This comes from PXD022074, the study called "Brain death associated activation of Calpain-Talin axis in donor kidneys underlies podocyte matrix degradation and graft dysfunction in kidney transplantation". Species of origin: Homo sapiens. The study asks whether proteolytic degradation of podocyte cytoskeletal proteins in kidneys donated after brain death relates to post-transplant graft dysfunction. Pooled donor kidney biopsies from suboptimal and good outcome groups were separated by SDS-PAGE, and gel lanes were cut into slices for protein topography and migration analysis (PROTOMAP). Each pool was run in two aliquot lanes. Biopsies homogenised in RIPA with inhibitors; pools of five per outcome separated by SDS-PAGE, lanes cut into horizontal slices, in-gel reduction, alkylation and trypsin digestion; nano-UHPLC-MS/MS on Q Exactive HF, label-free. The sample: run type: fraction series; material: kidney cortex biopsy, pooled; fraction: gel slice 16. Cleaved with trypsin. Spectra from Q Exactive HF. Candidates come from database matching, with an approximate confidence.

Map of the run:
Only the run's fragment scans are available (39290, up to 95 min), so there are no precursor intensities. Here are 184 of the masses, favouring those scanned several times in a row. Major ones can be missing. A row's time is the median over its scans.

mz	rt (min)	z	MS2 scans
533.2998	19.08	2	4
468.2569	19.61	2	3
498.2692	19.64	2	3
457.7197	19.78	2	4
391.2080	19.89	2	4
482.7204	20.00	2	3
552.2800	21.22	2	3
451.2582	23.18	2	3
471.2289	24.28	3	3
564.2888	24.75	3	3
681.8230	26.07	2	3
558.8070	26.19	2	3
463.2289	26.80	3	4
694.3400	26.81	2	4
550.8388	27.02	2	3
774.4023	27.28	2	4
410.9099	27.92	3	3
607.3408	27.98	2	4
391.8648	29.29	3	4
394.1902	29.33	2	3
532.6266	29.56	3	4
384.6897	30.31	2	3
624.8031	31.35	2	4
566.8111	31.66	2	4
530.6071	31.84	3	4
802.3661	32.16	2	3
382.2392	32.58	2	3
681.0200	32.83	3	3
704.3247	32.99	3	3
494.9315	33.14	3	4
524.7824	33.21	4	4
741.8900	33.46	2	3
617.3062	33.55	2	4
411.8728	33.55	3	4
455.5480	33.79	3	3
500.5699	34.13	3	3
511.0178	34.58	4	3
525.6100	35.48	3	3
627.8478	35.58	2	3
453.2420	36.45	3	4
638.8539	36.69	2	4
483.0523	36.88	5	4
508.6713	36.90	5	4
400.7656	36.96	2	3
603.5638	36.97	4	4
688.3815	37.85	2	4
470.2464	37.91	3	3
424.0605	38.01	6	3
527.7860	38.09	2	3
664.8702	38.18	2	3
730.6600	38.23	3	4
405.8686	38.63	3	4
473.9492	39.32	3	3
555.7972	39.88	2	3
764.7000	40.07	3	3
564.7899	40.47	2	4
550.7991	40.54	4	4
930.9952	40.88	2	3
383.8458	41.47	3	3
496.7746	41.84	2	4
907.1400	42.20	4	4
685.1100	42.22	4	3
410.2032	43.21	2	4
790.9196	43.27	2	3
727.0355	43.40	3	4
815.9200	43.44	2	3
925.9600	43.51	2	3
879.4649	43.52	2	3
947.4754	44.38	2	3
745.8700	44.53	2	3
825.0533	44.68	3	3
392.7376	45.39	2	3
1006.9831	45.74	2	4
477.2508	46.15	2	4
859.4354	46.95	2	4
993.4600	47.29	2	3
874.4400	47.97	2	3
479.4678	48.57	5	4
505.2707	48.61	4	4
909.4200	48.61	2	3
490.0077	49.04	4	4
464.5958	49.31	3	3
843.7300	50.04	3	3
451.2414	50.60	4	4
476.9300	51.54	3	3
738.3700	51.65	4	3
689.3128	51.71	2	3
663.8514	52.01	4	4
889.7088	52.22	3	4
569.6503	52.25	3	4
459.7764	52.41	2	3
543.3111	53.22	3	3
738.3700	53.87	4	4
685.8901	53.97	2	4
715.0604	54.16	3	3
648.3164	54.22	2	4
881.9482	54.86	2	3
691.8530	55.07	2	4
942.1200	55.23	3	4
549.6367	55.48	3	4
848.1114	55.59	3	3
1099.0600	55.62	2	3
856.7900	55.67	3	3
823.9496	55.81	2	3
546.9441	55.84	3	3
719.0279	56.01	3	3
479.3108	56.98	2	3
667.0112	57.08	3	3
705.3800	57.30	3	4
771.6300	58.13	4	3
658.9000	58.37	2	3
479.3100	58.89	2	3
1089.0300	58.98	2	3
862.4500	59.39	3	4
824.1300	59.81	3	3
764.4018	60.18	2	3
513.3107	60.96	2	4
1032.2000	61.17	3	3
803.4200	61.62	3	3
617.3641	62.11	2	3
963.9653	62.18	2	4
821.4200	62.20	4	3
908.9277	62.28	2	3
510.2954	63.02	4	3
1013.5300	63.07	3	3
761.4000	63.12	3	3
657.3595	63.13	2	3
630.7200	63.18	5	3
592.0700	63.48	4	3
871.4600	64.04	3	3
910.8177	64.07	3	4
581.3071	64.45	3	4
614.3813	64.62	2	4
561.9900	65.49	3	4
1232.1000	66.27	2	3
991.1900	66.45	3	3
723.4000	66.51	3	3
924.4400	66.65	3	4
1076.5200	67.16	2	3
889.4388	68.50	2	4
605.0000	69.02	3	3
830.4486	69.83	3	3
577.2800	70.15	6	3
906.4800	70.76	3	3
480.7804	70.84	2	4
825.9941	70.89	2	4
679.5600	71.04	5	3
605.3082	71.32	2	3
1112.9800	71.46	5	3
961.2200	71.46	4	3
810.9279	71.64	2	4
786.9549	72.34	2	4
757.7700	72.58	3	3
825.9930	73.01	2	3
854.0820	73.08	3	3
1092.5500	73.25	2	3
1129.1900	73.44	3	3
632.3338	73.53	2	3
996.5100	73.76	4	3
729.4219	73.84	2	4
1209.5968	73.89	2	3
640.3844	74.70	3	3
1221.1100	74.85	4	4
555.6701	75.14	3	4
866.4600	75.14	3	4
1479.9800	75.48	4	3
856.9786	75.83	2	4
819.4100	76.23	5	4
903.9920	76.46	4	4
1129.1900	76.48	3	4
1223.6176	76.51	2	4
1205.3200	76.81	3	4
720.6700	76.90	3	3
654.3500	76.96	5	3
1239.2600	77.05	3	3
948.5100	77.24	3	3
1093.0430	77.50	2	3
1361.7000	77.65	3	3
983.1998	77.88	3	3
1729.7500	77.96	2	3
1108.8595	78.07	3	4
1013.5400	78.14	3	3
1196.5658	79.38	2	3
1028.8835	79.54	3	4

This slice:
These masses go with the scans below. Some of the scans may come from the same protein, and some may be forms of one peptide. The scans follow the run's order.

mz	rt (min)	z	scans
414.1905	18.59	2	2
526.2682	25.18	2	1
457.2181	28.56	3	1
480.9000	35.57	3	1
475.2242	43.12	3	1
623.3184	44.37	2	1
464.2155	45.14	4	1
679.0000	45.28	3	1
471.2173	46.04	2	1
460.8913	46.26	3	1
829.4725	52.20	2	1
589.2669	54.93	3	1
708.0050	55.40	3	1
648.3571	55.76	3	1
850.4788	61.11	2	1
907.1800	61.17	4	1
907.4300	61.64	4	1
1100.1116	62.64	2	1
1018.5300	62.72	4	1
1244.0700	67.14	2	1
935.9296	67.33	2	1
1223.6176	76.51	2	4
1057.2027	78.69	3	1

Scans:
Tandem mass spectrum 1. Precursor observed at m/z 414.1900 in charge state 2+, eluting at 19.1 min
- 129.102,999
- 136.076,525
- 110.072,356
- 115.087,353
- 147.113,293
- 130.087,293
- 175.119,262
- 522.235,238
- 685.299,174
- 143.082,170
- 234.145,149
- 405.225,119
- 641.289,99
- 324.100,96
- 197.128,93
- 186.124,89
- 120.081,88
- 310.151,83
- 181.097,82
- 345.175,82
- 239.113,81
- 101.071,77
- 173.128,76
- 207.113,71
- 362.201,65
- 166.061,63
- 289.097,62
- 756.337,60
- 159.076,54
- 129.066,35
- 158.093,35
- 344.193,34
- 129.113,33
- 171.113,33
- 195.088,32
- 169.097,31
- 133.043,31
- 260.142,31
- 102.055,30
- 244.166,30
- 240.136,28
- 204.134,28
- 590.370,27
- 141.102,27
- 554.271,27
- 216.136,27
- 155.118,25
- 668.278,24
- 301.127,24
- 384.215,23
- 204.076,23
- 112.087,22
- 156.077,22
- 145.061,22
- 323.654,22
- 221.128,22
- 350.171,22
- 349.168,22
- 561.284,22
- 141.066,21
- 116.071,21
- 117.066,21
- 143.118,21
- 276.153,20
Match: AAYC(cam)QSK
Assignment confidence: confident, 99%
Source protein: Retinol dehydrogenase 13 (RDH13, Q8NBN7)
What each peak is: 101.071 imm Q | 115.087 a2 | 129.102 y1-H2O | 130.087 y1-NH3 | 133.043 imm C(cam) | 136.076 imm Y | 143.082 b2 | 147.113 y1 | 216.136 y2-H2O | 234.145 y2 | 289.097 C(cam)Q internal | 324.100 YC(cam) internal | 344.193 y3-H2O | 345.175 y3-NH3 | 362.201 y3 | 522.235 y4 | 668.278 y5-NH3 | 685.299 y5 | 756.337 y6

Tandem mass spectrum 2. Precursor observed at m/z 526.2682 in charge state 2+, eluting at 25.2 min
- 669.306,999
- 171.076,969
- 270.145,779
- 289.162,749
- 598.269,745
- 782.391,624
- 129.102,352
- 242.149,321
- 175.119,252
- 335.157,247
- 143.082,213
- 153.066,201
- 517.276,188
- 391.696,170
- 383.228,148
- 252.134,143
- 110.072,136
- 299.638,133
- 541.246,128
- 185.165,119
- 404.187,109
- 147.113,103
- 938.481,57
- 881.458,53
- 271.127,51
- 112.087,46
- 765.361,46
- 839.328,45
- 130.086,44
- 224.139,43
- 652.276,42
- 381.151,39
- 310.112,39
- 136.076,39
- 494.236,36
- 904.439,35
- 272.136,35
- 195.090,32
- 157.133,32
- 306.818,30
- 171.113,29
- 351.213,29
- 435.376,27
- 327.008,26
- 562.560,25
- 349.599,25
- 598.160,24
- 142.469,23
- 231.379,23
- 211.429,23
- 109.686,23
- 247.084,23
Match: (ac)-AGVLAGHDNR
Assignment confidence: probable, 90%
Source protein: Guanine nucleotide-binding protein G(I)/G(S)/G(T) subunit beta-2 (GNB2, P62879) (or a close relative)
What each peak is: 110.072 imm H | 112.087 imm R-NH3 | 143.082 a2 | 153.066 b2-H2O | 171.076 b2 | 175.119 y1 | 242.149 a3 | 252.134 b3-H2O | 270.145 b3 | 272.136 y2-NH3 | 289.162 y2 | 299.638 y5++ | 310.112 GHD internal | 335.157 y6++ | 381.151 AGHD internal | 383.228 b4 | 391.696 y7++ | 404.187 y3 | 541.246 y4 | 598.269 y5 | 652.276 y6-NH3 | 669.306 y6 | 765.361 y7-NH3 | 782.391 y7 | 881.458 y8 | 938.481 y9

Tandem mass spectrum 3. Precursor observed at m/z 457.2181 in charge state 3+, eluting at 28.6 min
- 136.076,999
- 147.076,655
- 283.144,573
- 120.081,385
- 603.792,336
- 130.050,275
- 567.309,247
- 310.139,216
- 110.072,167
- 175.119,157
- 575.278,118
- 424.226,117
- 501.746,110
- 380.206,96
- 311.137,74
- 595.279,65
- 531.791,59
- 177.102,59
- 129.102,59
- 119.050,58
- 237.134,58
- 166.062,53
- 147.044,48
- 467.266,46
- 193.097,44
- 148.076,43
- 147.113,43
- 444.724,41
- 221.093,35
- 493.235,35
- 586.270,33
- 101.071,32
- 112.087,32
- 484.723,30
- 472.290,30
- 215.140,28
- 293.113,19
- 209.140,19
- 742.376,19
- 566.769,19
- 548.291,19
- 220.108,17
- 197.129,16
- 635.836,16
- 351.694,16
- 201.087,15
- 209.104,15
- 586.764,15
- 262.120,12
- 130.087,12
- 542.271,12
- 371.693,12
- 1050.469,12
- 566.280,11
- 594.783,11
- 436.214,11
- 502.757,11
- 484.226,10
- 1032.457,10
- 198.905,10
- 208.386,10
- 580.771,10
Match: YGFNEGHSFRR
Assignment confidence: confident, 99%
Source protein: Large ribosomal subunit protein uL15m (MRPL15, Q9P015)
What each peak is: 110.072 imm H | 112.087 imm R-NH3 | 120.081 imm F | 136.076 imm Y | 175.119 y1 | 193.097 a2 | 221.093 b2 | 262.120 FN internal | 351.694 y5++ | 371.693 y6-NH3++ | 380.206 y6++ | 436.214 y7-NH3++ | 444.724 y7++ | 493.235 y8-NH3++ | 501.746 y8++ | 548.291 y4-NH3 | 566.280 y9-H2O++ | 566.769 y9-NH3++ | 575.278 y9++ | 594.783 y10-H2O++ | 595.279 y10-NH3++ | 603.792 y10++ | 742.376 y6-NH3

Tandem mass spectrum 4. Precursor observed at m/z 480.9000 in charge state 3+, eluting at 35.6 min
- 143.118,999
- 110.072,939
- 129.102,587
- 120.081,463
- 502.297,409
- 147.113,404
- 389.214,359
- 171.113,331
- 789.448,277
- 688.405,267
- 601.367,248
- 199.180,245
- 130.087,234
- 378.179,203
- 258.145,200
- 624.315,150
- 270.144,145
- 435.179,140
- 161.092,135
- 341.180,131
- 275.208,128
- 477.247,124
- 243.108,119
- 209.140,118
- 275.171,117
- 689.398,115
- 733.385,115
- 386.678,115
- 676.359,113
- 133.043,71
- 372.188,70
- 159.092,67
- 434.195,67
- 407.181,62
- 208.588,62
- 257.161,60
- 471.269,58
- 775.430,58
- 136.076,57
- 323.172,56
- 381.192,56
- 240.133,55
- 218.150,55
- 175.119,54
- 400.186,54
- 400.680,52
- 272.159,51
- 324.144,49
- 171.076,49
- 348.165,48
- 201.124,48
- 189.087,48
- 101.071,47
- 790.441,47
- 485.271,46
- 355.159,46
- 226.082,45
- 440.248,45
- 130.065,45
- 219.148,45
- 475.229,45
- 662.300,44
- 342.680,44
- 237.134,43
Match: QWHVEHFVC(cam)AK
Assignment confidence: confident, 99%
Source protein: LIM and senescent cell antigen-like-containing domain protein 1 (LIMS1, P48059) (or a close relative)
What each peak is: 101.071 a1 | 110.072 imm H | 120.081 imm F | 129.102 y1-H2O | 130.087 y1-NH3 | 133.043 imm C(cam) | 147.113 y1 | 159.092 imm W | 201.124 y2-NH3 | 218.150 y2 | 378.179 y3 | 381.192 y6++ | 400.186 b6-H2O++ | 400.680 b6-NH3++ | 434.195 b3-H2O | 435.179 b3-NH3 | 475.229 parent-NH3+++ | 477.247 y4 | 624.315 y5 | 662.300 b5-H2O
Likely also present: GLTSVINQK/2 at m/z 480.28, with 171.113 b2 | 272.159 b3 | 275.171 y2 | 389.214 y3 | 502.297 y4 | 601.367 y5 | 789.448 y7

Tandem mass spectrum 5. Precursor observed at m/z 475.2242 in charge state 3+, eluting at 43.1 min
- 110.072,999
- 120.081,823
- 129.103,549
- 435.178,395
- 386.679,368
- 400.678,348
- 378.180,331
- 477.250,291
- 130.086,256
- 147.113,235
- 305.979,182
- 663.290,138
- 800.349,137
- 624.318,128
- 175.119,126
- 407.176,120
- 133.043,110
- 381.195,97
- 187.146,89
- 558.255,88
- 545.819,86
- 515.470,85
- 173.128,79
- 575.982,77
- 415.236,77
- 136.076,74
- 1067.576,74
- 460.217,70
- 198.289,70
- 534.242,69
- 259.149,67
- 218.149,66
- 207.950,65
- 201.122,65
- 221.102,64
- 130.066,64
Compared with scan 4, the neutral mass is about 17.03 Da lighter. The peaks in common include scan 4's y1, y2, y3, y4, y5 and y6++.
Match: (pyro)-QWHVEHFVC(cam)AK
Assignment confidence: confident, 99%
Source protein: LIM and senescent cell antigen-like-containing domain protein 1 (LIMS1, P48059) (or a close relative)
What each peak is: 110.072 imm H | 120.081 imm F | 129.103 y1-H2O | 130.086 y1-NH3 | 133.043 imm C(cam) | 147.113 y1 | 201.122 y2-NH3 | 218.149 y2 | 378.180 y3 | 381.195 y6++ | 400.678 b6++ | 407.176 FVC(cam) internal | 435.178 b3 | 477.250 y4 | 534.242 b4 | 624.318 y5 | 663.290 b5 | 800.349 b6

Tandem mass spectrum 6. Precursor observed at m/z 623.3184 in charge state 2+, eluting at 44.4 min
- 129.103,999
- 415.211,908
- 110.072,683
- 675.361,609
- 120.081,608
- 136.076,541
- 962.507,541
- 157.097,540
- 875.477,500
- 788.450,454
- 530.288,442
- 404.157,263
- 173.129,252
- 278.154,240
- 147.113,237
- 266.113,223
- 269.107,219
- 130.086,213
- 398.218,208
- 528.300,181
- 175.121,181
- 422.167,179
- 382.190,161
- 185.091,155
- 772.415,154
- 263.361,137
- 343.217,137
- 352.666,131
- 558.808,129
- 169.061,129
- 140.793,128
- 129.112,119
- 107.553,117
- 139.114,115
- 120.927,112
Match: EGPSSLFIHMK
Assignment confidence: confident, 99%
Source protein: Transmembrane protein 72 (TMEM72, A0PK05)
What each peak is: 110.072 imm H | 120.081 imm F | 129.103 y1-H2O | 130.086 y1-NH3 | 147.113 y1 | 157.097 PS-CO internal | 169.061 b2-H2O | 185.091 PS internal | 266.113 b3-H2O | 269.107 HM internal | 278.154 y2 | 382.190 IHM internal | 398.218 FIH internal | 415.211 y3 | 528.300 y4 | 530.288 y9++ | 558.808 y10++ | 675.361 y5 | 788.450 y6 | 875.477 y7 | 962.507 y8

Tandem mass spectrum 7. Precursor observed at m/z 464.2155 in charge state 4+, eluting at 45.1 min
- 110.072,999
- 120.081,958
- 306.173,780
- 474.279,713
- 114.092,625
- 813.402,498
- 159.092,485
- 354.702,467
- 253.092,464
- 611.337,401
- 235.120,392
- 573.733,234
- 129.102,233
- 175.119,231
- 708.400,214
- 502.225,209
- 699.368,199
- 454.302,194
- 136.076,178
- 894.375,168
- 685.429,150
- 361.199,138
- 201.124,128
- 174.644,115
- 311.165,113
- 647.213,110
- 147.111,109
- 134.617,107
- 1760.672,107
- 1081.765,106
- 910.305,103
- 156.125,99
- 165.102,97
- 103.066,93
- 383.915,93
Match: DSDRFSWHDPHLWR
Assignment confidence: probable, 90%
Source protein: Protein amnionless (AMN, Q9BXJ7)
What each peak is: 110.072 imm H | 120.081 imm F | 159.092 imm W | 175.119 y1 | 235.120 PH internal | 253.092 HD internal | 306.173 y4++ | 354.702 y5++ | 361.199 y2 | 474.279 y3 | 573.733 b9++ | 611.337 y4 | 708.400 y5 | 894.375 b7

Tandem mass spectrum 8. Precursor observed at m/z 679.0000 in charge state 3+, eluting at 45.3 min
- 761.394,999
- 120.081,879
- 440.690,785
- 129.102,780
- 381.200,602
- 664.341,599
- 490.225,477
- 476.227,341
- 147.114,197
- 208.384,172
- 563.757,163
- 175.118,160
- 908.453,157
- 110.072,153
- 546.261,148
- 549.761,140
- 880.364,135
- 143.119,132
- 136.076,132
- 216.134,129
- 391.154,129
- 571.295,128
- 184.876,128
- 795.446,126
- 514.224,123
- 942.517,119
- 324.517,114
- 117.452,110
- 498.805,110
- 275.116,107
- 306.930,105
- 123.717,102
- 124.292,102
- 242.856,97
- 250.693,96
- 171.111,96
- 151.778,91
Match: VPC(cam)RHDDVFFPPSASFR selected as M+1
Assignment confidence: probable, 90%
Source protein: Protein amnionless (AMN, Q9BXJ7)
What each peak is: 110.072 imm H | 120.081 imm F | 175.118 y1 | 381.200 y7++ | 440.690 b7++ | 490.225 b8++ | 563.757 b9++ | 664.341 y6 | 761.394 y7 | 880.364 b7 | 908.453 y8

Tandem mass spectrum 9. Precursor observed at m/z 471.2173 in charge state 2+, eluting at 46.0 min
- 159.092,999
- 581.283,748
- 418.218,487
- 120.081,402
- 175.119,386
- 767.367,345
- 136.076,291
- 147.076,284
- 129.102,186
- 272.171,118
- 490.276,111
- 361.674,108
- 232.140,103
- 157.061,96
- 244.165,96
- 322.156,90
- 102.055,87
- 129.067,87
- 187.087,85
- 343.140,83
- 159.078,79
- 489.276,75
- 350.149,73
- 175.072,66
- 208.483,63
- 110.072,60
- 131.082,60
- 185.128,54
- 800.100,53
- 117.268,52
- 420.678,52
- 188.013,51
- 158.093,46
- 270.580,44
Match: SSWYWGR
Assignment confidence: confident, 99%
Source protein: Adapter molecule crk (CRK, P46108)
What each peak is: 136.076 imm Y | 147.076 a2 | 157.061 b2-H2O | 158.093 y1-NH3 | 159.092 imm W | 175.072 b2 | 175.119 y1 | 232.140 y2 | 322.156 WY-CO internal | 343.140 b3-H2O | 350.149 WY internal | 418.218 y3 | 581.283 y4 | 767.367 y5

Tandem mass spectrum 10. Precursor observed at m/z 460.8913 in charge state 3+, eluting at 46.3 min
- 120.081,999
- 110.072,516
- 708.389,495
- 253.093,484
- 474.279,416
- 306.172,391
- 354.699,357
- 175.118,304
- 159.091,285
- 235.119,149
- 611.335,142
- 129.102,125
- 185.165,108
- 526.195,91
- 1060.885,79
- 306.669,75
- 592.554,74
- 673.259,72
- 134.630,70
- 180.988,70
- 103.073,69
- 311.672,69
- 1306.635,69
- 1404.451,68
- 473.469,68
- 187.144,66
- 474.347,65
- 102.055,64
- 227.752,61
Compared with scan 7, this peptide measures about 473.18 Da lighter. Shared peaks include scan 7's y1, y3, y4, y4++, y5 and y5++.
Match: FSWHDPHLWR
Assignment confidence: probable, 90%
Source protein: Protein amnionless (AMN, Q9BXJ7)
What each peak is: 110.072 imm H | 120.081 imm F | 159.091 imm W | 175.118 y1 | 235.119 PH internal | 253.093 HD internal | 306.172 y4++ | 354.699 y5++ | 474.279 y3 | 611.335 y4 | 708.389 y5

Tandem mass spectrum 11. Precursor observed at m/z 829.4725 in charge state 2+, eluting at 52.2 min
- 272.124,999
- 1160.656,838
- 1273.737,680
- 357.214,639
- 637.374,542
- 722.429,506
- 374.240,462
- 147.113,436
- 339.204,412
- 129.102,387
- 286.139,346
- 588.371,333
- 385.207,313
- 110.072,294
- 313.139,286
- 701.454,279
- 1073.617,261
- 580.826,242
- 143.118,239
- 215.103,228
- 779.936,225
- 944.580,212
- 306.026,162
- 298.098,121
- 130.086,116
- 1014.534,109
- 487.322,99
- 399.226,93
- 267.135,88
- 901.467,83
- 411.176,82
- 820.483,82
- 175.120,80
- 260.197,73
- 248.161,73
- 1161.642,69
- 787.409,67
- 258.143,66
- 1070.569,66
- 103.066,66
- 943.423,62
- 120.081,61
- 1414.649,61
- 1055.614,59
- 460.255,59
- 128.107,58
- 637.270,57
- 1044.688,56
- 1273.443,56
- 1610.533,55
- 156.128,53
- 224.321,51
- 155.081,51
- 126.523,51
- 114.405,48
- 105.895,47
Match: VDGILSEDKLTIGGIK
Assignment confidence: confident, 99%
Source protein: Napsin-A (NAPSA, O96009)
What each peak is: 129.102 y1-H2O | 130.086 y1-NH3 | 147.113 y1 | 215.103 b2 | 260.197 y2 | 272.124 b3 | 286.139 DGI internal | 357.214 y4-NH3 | 374.240 y4 | 385.207 b4 | 399.226 DGIL internal | 487.322 y5 | 580.826 y11++ | 588.371 y6 | 637.374 y12++ | 701.454 y7 | 722.429 y14++ | 779.936 y15++ | 944.580 y9 | 1055.614 y10-H2O | 1070.569 b10 | 1073.617 y10 | 1160.656 y11 | 1273.737 y12

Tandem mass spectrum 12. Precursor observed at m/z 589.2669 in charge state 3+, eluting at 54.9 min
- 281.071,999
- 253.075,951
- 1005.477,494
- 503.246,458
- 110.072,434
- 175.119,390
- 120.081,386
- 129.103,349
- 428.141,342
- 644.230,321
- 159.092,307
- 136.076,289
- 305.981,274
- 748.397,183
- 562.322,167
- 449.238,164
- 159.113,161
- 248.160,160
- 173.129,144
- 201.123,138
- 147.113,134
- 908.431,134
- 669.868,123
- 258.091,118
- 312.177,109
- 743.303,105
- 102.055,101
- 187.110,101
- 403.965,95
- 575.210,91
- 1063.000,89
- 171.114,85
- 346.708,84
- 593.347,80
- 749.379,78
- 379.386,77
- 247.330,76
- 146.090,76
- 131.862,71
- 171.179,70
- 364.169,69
Match: C(pyrocam)HFFSVPC(cam)WLHHR
Assignment confidence: likely, 75%
Could also be: something else, unlikely, 25%
Source protein: Napsin-A (NAPSA, O96009), if the peptide is right
What each peak is: 110.072 imm H | 120.081 imm F | 159.092 imm W | 159.113 SV-CO internal | 175.119 y1 | 187.110 SV internal | 253.075 a2 | 258.091 PC(cam) internal | 281.071 b2 | 312.177 y2 | 428.141 b3 | 449.238 y3 | 503.246 y7++ | 562.322 y4 | 575.210 b4 | 644.230 b5-H2O | 743.303 b6-H2O | 748.397 y5 | 908.431 y6 | 1005.477 y7

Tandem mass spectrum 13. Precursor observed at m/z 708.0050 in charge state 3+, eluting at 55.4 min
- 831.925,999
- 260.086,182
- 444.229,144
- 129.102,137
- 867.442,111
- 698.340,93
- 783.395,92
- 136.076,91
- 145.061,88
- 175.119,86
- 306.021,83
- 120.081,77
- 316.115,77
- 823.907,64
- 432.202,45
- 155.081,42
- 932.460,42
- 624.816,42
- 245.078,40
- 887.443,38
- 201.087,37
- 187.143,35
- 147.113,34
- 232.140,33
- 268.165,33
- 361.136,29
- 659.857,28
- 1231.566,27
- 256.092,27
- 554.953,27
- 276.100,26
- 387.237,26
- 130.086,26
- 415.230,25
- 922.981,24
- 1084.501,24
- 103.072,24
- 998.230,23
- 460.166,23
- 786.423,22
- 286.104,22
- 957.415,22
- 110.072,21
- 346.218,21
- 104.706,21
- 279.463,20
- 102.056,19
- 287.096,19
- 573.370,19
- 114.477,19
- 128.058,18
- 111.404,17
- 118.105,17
Match: SGDEAPGLFFVDAERVPC(cam)R
Assignment confidence: confident, 99%
Source protein: Protein amnionless (AMN, Q9BXJ7)
What each peak is: 102.056 imm E | 120.081 imm F | 145.061 b2 | 155.081 PG internal | 175.119 y1 | 201.087 EA internal | 245.078 DE internal | 260.086 b3 | 268.165 PGL internal | 316.115 DEA internal | 415.230 PGLF internal | 432.202 y3 | 444.229 y7++ | 460.166 b5 | 624.816 y10++ | 698.340 y11++ | 783.395 y13++ | 831.925 y14++ | 867.442 y15++ | 887.443 y7

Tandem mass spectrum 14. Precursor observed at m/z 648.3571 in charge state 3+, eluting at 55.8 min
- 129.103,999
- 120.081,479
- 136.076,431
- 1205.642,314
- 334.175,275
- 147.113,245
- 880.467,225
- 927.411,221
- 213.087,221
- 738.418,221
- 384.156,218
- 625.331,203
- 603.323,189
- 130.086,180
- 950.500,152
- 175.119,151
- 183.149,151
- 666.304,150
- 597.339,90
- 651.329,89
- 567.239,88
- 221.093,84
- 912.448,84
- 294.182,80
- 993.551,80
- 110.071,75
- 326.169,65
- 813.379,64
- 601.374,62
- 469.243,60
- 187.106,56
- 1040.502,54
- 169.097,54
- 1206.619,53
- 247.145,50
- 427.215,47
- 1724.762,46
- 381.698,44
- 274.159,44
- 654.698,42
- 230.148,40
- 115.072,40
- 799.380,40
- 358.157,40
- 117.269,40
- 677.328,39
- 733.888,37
Match: KYGYILPDITKDELFK
Assignment confidence: probable, 90%
Source protein: Large ribosomal subunit protein uL15m (MRPL15, Q9P015)
What each peak is: 120.081 imm F | 129.103 y1-H2O | 130.086 y1-NH3 | 136.076 imm Y | 147.113 y1 | 213.087 PD internal | 221.093 YG internal | 230.148 TK internal | 274.159 b2-H2O | 294.182 y2 | 326.169 y5++ | 334.175 GYI internal | 381.698 y6-NH3++ | 384.156 YGY internal | 427.215 PDIT internal | 597.339 a5 | 603.323 y10++ | 625.331 b5 | 651.329 y5 | 738.418 b6 | 880.467 y7 | 950.500 b8 | 993.551 y8 | 1205.642 y10

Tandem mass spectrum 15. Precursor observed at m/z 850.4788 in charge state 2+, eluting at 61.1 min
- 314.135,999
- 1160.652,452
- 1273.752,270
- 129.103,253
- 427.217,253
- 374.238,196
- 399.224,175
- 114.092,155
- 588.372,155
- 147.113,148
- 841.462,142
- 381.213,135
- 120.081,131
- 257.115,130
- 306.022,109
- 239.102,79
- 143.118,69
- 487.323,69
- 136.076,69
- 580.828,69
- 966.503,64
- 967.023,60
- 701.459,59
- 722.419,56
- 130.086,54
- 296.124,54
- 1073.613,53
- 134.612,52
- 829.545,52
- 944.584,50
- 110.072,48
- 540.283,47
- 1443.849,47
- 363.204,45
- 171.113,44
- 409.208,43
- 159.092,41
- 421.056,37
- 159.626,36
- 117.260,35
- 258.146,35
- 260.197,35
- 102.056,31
Against scan 11, the neutral mass is about 42.01 Da heavier. The peaks in common include that scan's y6, y7, y9, y10, y11, y11++, y12 and y14++. Moved by the same mass: scan 11's b2 to 257.115, b3 to 314.135, b4 to 427.217.
Match: (ac)-VDGILSEDKLTIGGIK
Assignment confidence: likely, 80%
Could also be: something else, unlikely, 20%
Source protein: Napsin-A (NAPSA, O96009), if the peptide is right
What each peak is: 102.056 imm E | 114.092 a1 | 129.103 y1-H2O | 130.086 y1-NH3 | 143.118 GI-CO internal | 147.113 y1 | 171.113 GI internal | 239.102 b2-H2O | 257.115 b2 | 260.197 y2 | 296.124 b3-H2O | 314.135 b3 | 374.238 y4 | 399.224 a4 | 409.208 b4-H2O | 427.217 b4 | 487.323 y5 | 580.828 y11++ | 588.372 y6 | 701.459 y7 | 722.419 y14++ | 829.545 y8 | 841.462 parent-H2O++ | 944.584 y9 | 1073.613 y10 | 1160.652 y11 | 1273.752 y12 | 1443.849 y14

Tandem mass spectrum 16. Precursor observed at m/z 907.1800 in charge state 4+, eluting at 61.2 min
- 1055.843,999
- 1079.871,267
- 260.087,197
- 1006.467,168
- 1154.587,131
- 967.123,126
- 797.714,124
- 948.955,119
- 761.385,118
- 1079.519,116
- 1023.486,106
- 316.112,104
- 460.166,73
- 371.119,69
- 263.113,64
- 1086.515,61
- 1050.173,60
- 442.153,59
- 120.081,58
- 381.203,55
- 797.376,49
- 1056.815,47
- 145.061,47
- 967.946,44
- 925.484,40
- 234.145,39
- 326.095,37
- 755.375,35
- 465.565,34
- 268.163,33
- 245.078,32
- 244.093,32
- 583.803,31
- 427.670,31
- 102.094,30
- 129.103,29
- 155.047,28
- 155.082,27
Match: SGDEAPGLFFVDAERVPC(cam)RHDDVFFPPSASFR selected as M+1
Assignment confidence: probable, 90%
Source protein: Protein amnionless (AMN, Q9BXJ7)
What each peak is: 120.081 imm F | 145.061 b2 | 155.082 PG internal | 260.087 b3 | 268.163 PGL internal | 316.112 DEA internal | 371.119 b4-H2O | 381.203 y7++ | 442.153 b5-H2O | 460.166 b5 | 761.385 y7 | 797.376 y20+++ | 797.714 y20+++ 13C | 967.946 y16++ | 1023.486 y26+++ | 1055.843 y27+++ | 1079.519 y28+++ | 1086.515 y18-H2O++ | 1154.587 y10

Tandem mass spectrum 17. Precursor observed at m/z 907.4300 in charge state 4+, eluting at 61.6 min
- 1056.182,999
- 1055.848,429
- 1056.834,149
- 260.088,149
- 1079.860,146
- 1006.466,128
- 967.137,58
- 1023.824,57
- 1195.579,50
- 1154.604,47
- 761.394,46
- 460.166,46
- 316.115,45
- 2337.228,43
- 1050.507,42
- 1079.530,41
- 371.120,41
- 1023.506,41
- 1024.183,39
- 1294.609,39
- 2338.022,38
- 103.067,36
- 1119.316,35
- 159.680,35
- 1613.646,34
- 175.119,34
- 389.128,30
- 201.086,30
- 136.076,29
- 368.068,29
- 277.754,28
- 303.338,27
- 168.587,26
Match: SGDEAPGLFFVDAERVPC(cam)RHDDVFFPPSASFR selected as M+2
Assignment confidence: probable, 90%
Source protein: Protein amnionless (AMN, Q9BXJ7)
What each peak is: 175.119 y1 | 260.088 b3 | 316.115 DEA internal | 371.120 b4-H2O | 389.128 b4 | 460.166 b5 | 761.394 y7 | 1023.506 y26+++ | 1055.848 y27+++ | 1056.182 y27+++ 13C | 1079.530 y28+++ | 1079.860 y28+++ 13C | 1154.604 y10 | 1195.579 y20++

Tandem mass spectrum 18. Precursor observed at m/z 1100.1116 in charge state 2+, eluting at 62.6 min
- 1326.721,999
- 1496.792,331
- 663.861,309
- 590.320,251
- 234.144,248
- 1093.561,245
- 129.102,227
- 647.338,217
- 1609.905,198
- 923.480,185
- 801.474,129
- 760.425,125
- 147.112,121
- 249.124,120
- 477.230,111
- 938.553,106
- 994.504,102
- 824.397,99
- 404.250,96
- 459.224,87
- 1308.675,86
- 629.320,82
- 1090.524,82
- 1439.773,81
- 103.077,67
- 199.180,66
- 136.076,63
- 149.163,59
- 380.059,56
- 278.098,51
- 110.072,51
Match: ILDTFLGLPQYHGLQVAVSK
Assignment confidence: probable, 90%
Source protein: Protein amnionless (AMN, Q9BXJ7)
What each peak is: 110.072 imm H | 129.102 y1-H2O | 136.076 imm Y | 147.112 y1 | 199.180 a2 | 234.144 y2 | 249.124 TF internal | 404.250 y4 | 590.320 b5 | 663.861 y12++ | 760.425 b7 | 801.474 y8 | 938.553 y9 | 1326.721 y12 | 1609.905 y15

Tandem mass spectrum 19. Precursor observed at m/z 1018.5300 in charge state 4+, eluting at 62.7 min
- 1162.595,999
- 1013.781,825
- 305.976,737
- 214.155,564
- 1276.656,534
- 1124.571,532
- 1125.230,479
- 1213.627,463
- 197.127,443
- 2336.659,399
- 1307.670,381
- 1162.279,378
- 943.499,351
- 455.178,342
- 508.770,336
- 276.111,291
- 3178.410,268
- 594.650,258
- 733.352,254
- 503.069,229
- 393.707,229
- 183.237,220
Match: none found

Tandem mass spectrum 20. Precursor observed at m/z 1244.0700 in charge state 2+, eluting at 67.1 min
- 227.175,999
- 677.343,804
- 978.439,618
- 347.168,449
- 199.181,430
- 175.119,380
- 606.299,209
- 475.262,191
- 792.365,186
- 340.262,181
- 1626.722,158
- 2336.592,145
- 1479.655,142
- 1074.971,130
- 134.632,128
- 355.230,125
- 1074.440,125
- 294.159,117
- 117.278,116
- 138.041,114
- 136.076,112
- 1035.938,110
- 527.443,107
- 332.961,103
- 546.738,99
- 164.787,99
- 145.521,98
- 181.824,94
Match: LLLAGYDDFNC(cam)NIWDAMKGDR
Assignment confidence: confident, 99%
Source protein: Guanine nucleotide-binding protein G(I)/G(S)/G(T) subunit beta-2 (GNB2, P62879)
What each peak is: 136.076 imm Y | 175.119 y1 | 199.181 a2 | 227.175 b2 | 340.262 b3 | 347.168 y3 | 475.262 y4 | 606.299 y5 | 677.343 y6 | 792.365 y7 | 978.439 y8 | 1074.440 y18++ | 1479.655 y12 | 1626.722 y13

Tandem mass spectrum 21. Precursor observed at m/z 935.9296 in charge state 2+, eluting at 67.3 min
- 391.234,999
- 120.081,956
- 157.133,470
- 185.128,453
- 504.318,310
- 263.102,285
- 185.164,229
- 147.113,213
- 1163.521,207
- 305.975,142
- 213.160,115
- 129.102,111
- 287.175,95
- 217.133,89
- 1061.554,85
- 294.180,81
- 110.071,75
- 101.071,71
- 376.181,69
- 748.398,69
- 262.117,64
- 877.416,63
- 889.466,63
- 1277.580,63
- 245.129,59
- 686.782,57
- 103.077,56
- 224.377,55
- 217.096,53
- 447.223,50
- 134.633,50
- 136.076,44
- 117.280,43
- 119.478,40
Match: ALFDFNGNDEEDLPFK
Assignment confidence: confident, 99%
Source protein: Adapter molecule crk (CRK, P46108)
What each peak is: 120.081 imm F | 129.102 y1-H2O | 147.113 y1 | 157.133 a2 | 185.128 b2 | 217.133 PF-CO internal | 245.129 PF internal | 262.117 FN internal | 263.102 FD internal | 294.180 y2 | 391.234 y3 | 447.223 b4 | 504.318 y4 | 1163.521 y10

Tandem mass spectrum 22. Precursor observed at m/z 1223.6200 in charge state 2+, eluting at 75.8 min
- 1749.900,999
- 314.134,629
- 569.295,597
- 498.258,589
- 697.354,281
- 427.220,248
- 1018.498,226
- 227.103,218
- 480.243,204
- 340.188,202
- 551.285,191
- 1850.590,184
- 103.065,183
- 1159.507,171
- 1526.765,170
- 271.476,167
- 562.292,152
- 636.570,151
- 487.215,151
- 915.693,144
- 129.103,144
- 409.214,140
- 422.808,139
Match: SPELAAQPSTYLAVAEELADVSGK
Assignment confidence: probable, 90%
Source protein: Retinol dehydrogenase 13 (RDH13, Q8NBN7)
What each peak is: 129.103 y1-H2O | 227.103 PE internal | 314.134 b3 | 340.188 PEL internal | 409.214 b4-H2O | 427.220 b4 | 480.243 b5-H2O | 498.258 b5 | 551.285 b6-H2O | 562.292 PSTYL internal | 569.295 b6 | 697.354 b7 | 1749.900 y17

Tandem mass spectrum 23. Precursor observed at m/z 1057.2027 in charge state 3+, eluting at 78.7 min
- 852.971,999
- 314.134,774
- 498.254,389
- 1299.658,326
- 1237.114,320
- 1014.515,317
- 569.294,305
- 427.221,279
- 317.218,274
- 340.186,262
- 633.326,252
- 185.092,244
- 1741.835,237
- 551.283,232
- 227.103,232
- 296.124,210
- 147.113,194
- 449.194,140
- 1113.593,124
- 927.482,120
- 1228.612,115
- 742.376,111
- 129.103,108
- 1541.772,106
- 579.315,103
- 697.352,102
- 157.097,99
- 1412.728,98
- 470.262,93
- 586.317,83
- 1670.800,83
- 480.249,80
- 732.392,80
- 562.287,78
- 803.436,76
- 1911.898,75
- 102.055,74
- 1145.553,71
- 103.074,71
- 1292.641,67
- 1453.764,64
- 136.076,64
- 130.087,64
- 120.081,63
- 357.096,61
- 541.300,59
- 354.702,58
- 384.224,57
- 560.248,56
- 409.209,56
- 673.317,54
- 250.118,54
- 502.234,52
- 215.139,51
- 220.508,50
Compared with scan 22, the neutral mass is about 723.36 Da heavier. The peaks in common include scan 22's b3, b4, b5, b6 and b7.
Match: SPELAAQPSTYLAVAEELADVSGKYFDGLK
Assignment confidence: confident, 99%
Source protein: Retinol dehydrogenase 13 (RDH13, Q8NBN7)
What each peak is: 102.055 imm E | 120.081 imm F | 129.103 y1-H2O | 130.087 y1-NH3 | 136.076 imm Y | 147.113 y1 | 157.097 a2 | 185.092 b2 | 227.103 PE internal | 296.124 b3-H2O | 314.134 b3 | 317.218 y3 | 340.186 PEL internal | 384.224 LAAQ internal | 409.209 b4-H2O | 427.221 b4 | 470.262 a5 | 480.249 b5-H2O | 498.254 b5 | 541.300 a6 | 551.283 b6-H2O | 562.287 y5-NH3 | 569.294 b6 | 579.315 y5 | 633.326 PSTYLA internal | 697.352 b7 | 742.376 y6 | 927.482 y8 | 1014.515 y9 | 1113.593 y10 | 1145.553 b11 | 1228.612 y11 | 1237.114 y23++ | 1292.641 y24-NH3++ | 1299.658 y12 | 1412.728 y13 | 1541.772 y14 | 1670.800 y15 | 1741.835 y16

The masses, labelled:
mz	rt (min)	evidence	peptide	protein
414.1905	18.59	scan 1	AAYC(cam)QSK	RDH13
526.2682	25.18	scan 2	(ac)-AGVLAGHDNR	GNB2 (or a close relative)
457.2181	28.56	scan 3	YGFNEGHSFRR	MRPL15
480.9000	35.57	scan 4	QWHVEHFVC(cam)AK	LIMS1 (or a close relative)
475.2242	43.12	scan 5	(pyro)-QWHVEHFVC(cam)AK	LIMS1 (or a close relative)
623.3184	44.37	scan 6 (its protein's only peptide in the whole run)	EGPSSLFIHMK	TMEM72 (rests on one peptide)
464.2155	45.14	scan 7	DSDRFSWHDPHLWR	AMN
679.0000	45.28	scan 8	VPC(cam)RHDDVFFPPSASFR selected as M+1	AMN
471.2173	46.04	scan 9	SSWYWGR	CRK
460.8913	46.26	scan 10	FSWHDPHLWR	AMN
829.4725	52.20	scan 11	VDGILSEDKLTIGGIK	NAPSA
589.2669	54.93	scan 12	C(pyrocam)HFFSVPC(cam)WLHHR (uncertain)	NAPSA, if the peptide is right
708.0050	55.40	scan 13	SGDEAPGLFFVDAERVPC(cam)R	AMN
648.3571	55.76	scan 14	KYGYILPDITKDELFK	MRPL15
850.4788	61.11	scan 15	(ac)-VDGILSEDKLTIGGIK (uncertain)	NAPSA, if the peptide is right
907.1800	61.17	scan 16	SGDEAPGLFFVDAERVPC(cam)RHDDVFFPPSASFR selected as M+1	AMN
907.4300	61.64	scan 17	SGDEAPGLFFVDAERVPC(cam)RHDDVFFPPSASFR selected as M+2	AMN
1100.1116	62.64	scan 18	ILDTFLGLPQYHGLQVAVSK	AMN
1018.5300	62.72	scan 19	unknown	-
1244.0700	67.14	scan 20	LLLAGYDDFNC(cam)NIWDAMKGDR	GNB2
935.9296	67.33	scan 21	ALFDFNGNDEEDLPFK	CRK
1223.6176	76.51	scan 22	SPELAAQPSTYLAVAEELADVSGK	RDH13
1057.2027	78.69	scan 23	SPELAAQPSTYLAVAEELADVSGKYFDGLK	RDH13

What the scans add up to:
- Scans 1, 22 and 23: 3 peptides of Retinol dehydrogenase 13 (RDH13, Q8NBN7). These scans cover residues 198-204 and 263-292 of its 331 residues.
- Scans 2 and 20: 2 peptides of Guanine nucleotide-binding protein G(I)/G(S)/G(T) subunit beta-2 (GNB2, P62879). These scans cover residues 284-314 of its 340 residues. 1 of the peptides could also come from a close relative.
- Scans 3 and 14: 2 peptides of Large ribosomal subunit protein uL15m (MRPL15, Q9P015). These scans cover residues 81-91 and 239-254 of its 296 residues.
- Scans 7, 8, 10, 13, 16, 17 and 18: 6 peptides of Protein amnionless (AMN, Q9BXJ7). These scans cover residues 106-151 and 274-293 of its 453 residues.
- Scans 9 and 21: 2 peptides of Adapter molecule crk (CRK, P46108). These scans cover residues 11-17 and 139-154 of its 304 residues.